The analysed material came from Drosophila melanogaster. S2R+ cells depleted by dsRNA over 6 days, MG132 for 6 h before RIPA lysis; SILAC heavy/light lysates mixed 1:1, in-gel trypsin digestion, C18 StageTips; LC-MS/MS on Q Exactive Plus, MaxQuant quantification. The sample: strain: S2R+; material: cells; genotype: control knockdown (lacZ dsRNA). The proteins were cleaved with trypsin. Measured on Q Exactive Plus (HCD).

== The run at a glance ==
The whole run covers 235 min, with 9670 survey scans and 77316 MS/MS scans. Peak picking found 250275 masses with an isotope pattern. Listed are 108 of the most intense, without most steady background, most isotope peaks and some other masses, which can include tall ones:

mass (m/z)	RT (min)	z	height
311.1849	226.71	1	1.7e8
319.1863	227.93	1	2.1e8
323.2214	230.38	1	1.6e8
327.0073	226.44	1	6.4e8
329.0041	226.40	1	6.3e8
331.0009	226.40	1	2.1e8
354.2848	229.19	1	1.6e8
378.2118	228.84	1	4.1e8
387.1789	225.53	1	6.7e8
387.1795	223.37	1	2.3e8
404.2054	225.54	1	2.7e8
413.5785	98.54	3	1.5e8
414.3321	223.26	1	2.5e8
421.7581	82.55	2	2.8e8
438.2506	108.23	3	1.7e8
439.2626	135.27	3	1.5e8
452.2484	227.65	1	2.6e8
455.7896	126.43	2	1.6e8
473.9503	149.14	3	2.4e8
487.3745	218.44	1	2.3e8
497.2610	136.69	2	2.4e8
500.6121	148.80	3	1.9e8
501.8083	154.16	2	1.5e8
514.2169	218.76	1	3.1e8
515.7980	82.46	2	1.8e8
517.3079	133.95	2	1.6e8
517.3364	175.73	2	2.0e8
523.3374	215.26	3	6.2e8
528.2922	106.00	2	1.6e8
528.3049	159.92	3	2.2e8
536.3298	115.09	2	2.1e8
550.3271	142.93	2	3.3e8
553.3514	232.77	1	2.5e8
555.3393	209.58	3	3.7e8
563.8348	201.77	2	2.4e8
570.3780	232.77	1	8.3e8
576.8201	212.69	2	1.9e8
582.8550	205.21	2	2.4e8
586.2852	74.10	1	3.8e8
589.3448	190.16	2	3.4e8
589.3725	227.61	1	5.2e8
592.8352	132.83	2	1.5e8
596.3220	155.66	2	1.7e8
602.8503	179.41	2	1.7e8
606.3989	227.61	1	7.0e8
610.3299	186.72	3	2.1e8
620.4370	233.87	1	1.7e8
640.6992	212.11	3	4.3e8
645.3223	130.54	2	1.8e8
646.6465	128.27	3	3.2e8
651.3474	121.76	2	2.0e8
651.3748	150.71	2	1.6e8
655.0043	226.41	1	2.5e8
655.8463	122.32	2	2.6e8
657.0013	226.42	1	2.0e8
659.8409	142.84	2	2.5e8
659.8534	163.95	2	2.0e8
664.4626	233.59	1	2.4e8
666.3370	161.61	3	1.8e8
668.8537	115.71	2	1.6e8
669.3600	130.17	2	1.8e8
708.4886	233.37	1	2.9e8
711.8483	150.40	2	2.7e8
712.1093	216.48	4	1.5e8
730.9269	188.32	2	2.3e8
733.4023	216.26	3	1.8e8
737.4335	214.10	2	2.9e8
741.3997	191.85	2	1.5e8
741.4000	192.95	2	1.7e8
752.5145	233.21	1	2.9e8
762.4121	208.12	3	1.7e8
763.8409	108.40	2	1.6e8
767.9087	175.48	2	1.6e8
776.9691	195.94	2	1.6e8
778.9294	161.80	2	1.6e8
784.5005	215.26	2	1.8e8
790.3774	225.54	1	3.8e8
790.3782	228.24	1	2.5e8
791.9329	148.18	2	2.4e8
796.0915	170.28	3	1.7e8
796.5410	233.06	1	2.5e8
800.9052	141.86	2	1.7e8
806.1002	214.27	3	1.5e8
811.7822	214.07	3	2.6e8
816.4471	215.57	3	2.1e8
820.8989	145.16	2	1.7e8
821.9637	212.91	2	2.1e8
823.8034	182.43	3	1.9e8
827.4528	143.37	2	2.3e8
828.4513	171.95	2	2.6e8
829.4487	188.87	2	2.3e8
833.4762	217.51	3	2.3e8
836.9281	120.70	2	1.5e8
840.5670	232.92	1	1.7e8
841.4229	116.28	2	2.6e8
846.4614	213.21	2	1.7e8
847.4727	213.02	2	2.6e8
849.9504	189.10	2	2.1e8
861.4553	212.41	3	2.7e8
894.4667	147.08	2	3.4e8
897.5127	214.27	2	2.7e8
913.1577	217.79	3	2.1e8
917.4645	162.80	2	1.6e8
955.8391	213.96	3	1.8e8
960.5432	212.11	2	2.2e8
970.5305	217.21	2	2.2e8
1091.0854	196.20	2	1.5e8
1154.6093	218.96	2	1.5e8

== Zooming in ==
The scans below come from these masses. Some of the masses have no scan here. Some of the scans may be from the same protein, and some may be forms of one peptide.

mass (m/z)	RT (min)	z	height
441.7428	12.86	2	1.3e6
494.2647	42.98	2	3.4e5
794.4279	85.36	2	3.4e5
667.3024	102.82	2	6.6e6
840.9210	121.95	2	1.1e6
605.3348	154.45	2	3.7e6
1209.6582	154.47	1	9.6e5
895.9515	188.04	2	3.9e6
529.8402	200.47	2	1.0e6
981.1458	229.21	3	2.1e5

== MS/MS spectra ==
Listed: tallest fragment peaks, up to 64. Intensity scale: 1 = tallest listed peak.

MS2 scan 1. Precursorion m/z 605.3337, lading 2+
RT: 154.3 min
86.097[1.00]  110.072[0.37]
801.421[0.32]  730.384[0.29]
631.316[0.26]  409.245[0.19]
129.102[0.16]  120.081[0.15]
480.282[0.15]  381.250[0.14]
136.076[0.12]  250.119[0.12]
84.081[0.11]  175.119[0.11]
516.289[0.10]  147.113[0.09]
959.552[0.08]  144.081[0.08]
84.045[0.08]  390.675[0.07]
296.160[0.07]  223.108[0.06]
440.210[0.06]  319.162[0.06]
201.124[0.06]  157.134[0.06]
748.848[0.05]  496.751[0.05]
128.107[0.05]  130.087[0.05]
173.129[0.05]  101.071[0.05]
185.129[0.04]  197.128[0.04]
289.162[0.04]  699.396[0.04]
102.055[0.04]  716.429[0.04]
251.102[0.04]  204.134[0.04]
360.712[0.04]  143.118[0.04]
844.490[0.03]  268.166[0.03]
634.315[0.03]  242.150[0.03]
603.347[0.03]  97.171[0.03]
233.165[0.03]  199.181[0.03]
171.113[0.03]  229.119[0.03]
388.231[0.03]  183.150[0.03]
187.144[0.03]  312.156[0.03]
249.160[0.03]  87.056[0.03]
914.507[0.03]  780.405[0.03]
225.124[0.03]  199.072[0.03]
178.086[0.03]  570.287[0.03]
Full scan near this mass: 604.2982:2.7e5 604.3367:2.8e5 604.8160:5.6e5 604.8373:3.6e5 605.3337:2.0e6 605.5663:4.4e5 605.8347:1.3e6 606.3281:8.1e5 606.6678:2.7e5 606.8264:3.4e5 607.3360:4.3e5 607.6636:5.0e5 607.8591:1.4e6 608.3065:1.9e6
Fragment assignments: 175.119 (y1) | 289.162 (y2) | 388.231 (y3) | 516.289 (y4) | 631.316 (y5) | 730.384 (y6) | 801.421 (y7) | 914.507 (y8) | 225.124 (b2) | 296.160 (b3) | 409.245 (b4) | 480.282 (b5) | 84.045 (a1) | 197.128 (a2) | 268.166 (a3) | 381.250 (a4) | 143.118 (int(AV-CO)) | 157.134 (int(LA-CO)) | 171.113 (int(AV)) | 185.129 (int(LA)) | 86.097 (imm(L/I)) | 87.056 (imm(N)) | 101.071 (imm(Q))
Hits:
  [Gln->pyro-Glu]-QLALAVDQVNR [almost certain, 99%]

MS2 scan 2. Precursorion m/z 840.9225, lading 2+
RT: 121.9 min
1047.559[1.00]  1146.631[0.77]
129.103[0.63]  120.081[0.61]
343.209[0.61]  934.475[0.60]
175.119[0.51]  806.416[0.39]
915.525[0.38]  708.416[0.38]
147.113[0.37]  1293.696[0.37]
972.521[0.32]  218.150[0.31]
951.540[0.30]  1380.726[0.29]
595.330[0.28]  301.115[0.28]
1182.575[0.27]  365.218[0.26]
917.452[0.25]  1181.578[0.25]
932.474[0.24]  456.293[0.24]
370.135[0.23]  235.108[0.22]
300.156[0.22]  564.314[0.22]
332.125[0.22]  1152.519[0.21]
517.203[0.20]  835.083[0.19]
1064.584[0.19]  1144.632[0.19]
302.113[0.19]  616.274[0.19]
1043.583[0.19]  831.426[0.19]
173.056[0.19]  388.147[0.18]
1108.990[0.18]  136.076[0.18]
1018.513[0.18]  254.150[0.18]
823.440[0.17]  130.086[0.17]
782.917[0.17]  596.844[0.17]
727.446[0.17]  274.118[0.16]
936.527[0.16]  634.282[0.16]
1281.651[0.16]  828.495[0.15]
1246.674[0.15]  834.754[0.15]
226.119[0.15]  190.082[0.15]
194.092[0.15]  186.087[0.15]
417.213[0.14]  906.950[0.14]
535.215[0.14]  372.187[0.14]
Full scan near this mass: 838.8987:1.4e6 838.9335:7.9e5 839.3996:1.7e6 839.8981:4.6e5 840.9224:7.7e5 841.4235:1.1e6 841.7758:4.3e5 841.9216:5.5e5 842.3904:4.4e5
Fragment assignments: 147.113 (y1) | 218.150 (y2) | 365.218 (y3) | 564.314 (y5) | 806.416 (y7) | 934.475 (y8) | 1047.559 (y9) | 1146.631 (y10) | 1293.696 (y11) | 1380.726 (y12) | 173.056 (b2) | 301.115 (b3) | 388.147 (b4) | 535.215 (b5) | 634.282 (b6) | 129.103 (y1-H2O) | 130.086 (y1-NH3) | 917.452 (y8-NH3) | 370.135 (b4-H2O) | 517.203 (b5-H2O) | 616.274 (b6-H2O) | 186.087 (int(GQ)) | 235.108 (int(SF)) | 120.081 (imm(F))
Hits:
  DGQSFVIQNQAQFAK [almost certain, 99%]

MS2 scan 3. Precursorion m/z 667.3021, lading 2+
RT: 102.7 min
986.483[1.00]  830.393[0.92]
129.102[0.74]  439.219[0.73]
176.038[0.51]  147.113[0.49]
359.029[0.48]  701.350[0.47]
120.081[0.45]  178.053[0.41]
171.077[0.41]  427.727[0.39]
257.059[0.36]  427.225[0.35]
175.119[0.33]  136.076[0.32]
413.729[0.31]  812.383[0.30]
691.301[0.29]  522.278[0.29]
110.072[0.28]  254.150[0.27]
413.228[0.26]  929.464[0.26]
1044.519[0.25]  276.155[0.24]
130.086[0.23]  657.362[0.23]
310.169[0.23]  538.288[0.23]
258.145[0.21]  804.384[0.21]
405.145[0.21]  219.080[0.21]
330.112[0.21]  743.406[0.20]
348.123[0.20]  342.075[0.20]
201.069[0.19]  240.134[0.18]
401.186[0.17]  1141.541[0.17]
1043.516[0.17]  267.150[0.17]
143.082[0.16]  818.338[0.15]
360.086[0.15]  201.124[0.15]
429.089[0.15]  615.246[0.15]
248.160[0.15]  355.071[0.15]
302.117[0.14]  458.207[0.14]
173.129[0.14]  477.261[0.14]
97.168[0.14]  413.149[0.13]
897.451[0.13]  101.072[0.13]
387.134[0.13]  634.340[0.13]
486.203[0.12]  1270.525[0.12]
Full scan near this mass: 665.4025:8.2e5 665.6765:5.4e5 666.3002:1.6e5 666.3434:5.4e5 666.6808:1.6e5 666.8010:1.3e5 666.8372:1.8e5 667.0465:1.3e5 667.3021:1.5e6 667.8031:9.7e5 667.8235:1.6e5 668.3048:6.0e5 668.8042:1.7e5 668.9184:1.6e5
Fragment assignments: no assignments
Hits: unassigned

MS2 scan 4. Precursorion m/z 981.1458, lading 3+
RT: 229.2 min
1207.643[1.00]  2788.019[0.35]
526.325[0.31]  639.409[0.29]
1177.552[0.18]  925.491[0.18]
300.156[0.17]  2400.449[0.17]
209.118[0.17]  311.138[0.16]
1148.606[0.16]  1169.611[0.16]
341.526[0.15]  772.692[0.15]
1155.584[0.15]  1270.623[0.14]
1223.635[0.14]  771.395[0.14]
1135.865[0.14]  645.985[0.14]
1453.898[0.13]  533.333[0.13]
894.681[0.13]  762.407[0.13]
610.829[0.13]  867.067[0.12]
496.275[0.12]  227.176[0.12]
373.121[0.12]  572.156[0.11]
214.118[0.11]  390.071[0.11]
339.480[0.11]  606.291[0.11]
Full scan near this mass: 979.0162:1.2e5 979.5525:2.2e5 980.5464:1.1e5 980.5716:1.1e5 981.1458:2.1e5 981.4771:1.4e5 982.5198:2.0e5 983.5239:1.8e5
Fragment assignments: no assignments
Hits: no reliable match

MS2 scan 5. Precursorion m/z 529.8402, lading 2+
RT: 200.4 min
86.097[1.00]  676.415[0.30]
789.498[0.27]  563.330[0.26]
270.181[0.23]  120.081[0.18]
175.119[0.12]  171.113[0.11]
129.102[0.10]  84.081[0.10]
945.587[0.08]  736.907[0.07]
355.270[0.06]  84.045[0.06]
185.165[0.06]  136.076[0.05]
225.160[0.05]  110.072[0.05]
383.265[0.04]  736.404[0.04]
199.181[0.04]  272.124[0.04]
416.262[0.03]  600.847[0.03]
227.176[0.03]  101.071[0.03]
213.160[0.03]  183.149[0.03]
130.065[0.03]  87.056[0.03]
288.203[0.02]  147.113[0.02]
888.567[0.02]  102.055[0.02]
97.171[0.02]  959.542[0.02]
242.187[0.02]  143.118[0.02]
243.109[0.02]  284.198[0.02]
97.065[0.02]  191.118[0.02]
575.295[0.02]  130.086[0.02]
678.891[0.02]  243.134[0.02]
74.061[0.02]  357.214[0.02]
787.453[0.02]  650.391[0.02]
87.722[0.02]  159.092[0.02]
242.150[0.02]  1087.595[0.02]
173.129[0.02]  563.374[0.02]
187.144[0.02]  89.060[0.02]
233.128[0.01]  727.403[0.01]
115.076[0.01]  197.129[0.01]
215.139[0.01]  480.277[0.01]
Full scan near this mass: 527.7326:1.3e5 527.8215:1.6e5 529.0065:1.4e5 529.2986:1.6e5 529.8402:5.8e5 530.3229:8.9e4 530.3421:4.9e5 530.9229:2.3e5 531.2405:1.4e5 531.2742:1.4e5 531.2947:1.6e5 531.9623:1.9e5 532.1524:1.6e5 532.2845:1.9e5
Fragment assignments: 175.119 (y1) | 288.203 (y2) | 416.262 (y3) | 563.330 (y4) | 676.415 (y5) | 789.498 (y6) | 888.567 (y7) | 945.587 (y8) | 171.113 (b2) | 270.181 (b3) | 383.265 (b4) | 143.118 (a2) | 242.187 (a3) | 355.270 (a4) | 185.165 (int(VL-CO)) | 199.181 (int(LL-CO)) | 213.160 (int(VL)) | 227.176 (int(LL)) | 242.150 (int(QI)) | 84.045 (imm(Q-NH3)) | 86.097 (imm(L/I)) | 101.071 (imm(Q)) | 120.081 (imm(F))
Hits:
  LGVLLFQIR [almost certain, 99%]

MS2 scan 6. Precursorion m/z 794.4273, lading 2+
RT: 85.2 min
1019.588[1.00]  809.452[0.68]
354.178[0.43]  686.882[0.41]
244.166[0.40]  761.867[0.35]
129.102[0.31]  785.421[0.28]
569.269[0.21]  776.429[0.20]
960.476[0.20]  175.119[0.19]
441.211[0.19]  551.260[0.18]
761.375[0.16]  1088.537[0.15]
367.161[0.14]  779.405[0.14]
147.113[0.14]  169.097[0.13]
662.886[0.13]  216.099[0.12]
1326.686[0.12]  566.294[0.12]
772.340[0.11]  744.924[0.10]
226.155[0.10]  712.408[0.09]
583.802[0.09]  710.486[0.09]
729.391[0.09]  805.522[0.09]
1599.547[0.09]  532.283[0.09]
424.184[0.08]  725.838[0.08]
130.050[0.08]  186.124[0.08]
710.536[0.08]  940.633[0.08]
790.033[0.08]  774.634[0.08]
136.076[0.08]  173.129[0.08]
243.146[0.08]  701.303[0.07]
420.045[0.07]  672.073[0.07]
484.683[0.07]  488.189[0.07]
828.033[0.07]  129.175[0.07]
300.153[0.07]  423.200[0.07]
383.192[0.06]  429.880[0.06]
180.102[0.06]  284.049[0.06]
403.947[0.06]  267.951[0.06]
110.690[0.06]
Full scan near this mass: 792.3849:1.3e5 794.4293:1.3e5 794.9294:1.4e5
Fragment assignments: 147.113 (y1) | 244.166 (y2) | 809.452 (y9) | 1019.588 (y11) | 686.882 (y15(2+)) | 216.099 (b2) | 441.211 (b5) | 569.269 (b6) | 779.405 (b8) | 129.102 (y1-H2O) | 226.155 (y2-H2O) | 367.161 (b4-NH3) | 423.200 (b5-H2O) | 424.184 (b5-NH3) | 551.260 (b6-H2O) | 1326.686 (b15-H2O) | 785.421 (precursor-H2O(2+)) | 169.097 (int(PA)) | 354.178 (int(PAGQ))
Hits:
  QSPAGQPLPPGGSAVPK [highly likely, 90%]

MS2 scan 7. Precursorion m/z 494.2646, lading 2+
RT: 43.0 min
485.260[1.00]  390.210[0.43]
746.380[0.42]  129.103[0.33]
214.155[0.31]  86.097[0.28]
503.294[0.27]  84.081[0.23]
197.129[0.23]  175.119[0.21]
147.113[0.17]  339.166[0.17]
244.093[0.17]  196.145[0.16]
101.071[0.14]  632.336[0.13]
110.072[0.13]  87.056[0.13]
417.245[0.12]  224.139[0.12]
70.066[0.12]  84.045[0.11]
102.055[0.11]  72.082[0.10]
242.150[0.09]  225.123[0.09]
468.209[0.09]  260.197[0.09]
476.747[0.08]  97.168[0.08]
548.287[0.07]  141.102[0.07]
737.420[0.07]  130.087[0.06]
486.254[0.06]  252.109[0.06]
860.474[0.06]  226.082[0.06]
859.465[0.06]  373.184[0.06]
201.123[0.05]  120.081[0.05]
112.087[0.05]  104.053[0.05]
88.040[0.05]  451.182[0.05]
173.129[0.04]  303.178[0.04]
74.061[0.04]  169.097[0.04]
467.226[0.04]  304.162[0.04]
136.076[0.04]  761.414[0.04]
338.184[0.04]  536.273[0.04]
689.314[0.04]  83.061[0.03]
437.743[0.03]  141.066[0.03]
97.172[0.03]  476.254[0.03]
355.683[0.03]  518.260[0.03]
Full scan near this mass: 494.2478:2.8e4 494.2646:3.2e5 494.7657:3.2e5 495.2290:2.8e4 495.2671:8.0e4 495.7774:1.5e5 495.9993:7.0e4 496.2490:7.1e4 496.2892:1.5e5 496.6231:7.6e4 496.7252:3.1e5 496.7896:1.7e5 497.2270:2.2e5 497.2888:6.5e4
Fragment assignments: 175.119 (y1) | 303.178 (y2) | 390.210 (y3) | 503.294 (y4) | 632.336 (y5) | 746.380 (y6) | 859.465 (y7) | 242.150 (b2) | 373.184 (y3-NH3) | 224.139 (b2-H2O) | 225.123 (b2-NH3) | 338.184 (b3-H2O) | 339.166 (b3-NH3) | 467.226 (b4-H2O) | 468.209 (b4-NH3) | 101.071 (a1) | 214.155 (a2) | 485.260 (precursor-H2O(2+)) | 173.129 (int(IS-CO)) | 201.123 (int(IS)) | 226.082 (int(NE-H2O)) | 244.093 (int(NE)) | 84.045 (imm(E-H2O)) | 86.097 (imm(L/I)) | 87.056 (imm(N)) | 102.055 (imm(E)) | 112.087 (imm(R-NH3)) | 860.474 (y7 13C)
Hits:
  QLNEISQR [almost certain, 99%]

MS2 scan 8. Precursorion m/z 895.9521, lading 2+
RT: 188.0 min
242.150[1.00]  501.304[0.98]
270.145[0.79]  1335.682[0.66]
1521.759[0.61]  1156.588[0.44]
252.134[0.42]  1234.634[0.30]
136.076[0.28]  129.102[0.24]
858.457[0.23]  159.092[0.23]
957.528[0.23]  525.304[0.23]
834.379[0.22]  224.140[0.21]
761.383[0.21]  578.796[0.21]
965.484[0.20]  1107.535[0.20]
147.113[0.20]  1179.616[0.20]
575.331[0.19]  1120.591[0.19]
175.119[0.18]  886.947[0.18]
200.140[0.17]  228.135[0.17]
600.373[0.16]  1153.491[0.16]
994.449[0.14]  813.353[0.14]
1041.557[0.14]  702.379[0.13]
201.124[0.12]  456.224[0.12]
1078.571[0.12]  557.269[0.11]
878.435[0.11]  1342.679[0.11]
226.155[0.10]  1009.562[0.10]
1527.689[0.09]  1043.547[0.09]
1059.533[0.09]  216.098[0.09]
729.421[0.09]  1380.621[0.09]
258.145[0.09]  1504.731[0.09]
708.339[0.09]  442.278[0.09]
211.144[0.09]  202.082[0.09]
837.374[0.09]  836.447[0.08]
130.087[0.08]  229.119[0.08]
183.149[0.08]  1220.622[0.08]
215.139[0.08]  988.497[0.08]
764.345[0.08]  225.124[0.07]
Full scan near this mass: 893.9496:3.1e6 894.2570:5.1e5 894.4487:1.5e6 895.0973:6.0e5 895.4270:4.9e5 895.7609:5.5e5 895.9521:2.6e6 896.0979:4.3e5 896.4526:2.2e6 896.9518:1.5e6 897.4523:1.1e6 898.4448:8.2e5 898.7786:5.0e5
Fragment assignments: no assignments
Hits: none found

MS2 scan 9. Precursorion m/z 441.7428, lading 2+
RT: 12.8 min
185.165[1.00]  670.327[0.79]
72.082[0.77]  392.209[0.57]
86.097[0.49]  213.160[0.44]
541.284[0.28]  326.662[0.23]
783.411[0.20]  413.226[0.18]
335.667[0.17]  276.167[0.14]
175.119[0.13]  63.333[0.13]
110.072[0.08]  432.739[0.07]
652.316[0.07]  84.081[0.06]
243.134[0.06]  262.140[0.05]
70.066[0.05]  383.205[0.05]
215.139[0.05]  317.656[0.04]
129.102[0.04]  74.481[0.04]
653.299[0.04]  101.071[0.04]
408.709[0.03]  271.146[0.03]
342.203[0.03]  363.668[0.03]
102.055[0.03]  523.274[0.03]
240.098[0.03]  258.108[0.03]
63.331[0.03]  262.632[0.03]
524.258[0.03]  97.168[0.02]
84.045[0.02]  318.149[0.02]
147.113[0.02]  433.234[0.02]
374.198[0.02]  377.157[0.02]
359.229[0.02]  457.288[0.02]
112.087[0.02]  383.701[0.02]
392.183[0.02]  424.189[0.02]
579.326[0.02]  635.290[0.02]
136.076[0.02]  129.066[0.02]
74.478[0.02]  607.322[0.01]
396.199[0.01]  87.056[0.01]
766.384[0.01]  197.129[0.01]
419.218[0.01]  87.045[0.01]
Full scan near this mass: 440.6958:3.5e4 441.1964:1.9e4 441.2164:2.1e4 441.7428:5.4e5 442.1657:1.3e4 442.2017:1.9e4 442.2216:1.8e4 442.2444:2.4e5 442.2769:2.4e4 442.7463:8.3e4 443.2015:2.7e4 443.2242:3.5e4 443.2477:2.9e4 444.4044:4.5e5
Fragment assignments: 175.119 (y1) | 276.167 (y2) | 413.226 (y3) | 541.284 (y4) | 271.146 (y4(2+)) | 670.327 (y5) | 335.667 (y5(2+)) | 783.411 (y6) | 392.209 (y6(2+)) | 213.160 (b2) | 342.203 (b3) | 607.322 (b5) | 396.199 (y3-NH3) | 523.274 (y4-H2O) | 524.258 (y4-NH3) | 262.140 (y4-H2O(2+)) | 262.632 (y4-NH3(2+)) | 652.316 (y5-H2O) | 653.299 (y5-NH3) | 326.662 (y5-H2O(2+)) | 766.384 (y6-NH3) | 383.205 (y6-H2O(2+)) | 383.701 (y6-NH3(2+)) | 185.165 (a2) | 579.326 (a5) | 432.739 (precursor-H2O(2+)) | 433.234 (precursor-NH3(2+)) | 215.139 (int(LE-CO)) | 240.098 (int(EQ-H2O)) | 243.134 (int(LE)) | 258.108 (int(EQ)) | 72.082 (imm(V)) | 84.045 (imm(E-H2O)) | 86.097 (imm(L/I)) | 101.071 (imm(Q)) | 102.055 (imm(E)) | 110.072 (imm(H)) | 112.087 (imm(R-NH3))
Hits:
  VLEQHTR [almost certain, 99%]

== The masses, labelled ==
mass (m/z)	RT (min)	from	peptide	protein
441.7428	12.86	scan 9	VLEQHTR	Orp8
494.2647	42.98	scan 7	QLNEISQR	Orp8
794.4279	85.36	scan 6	QSPAGQPLPPGGSAVPK	Orp8
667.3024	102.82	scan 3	unknown	-
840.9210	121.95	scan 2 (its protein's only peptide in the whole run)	DGQSFVIQNQAQFAK	Hsf (rests on one peptide)
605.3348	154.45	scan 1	[Gln->pyro-Glu]-QLALAVDQVNR	Orp8
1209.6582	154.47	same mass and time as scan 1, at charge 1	[Gln->pyro-Glu]-QLALAVDQVNR	Orp8
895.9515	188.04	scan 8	unknown	-
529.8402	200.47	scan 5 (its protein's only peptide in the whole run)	LGVLLFQIR	Cpes (rests on one peptide)
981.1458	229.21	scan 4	unknown	-

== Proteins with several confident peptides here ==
- Scans 1, 6, 7 and 9: 4 peptides of Oxysterol-binding protein (Orp8, A0A0B4JDG2). These scans cover residues 828-844 and 879-904 of its 956 residues.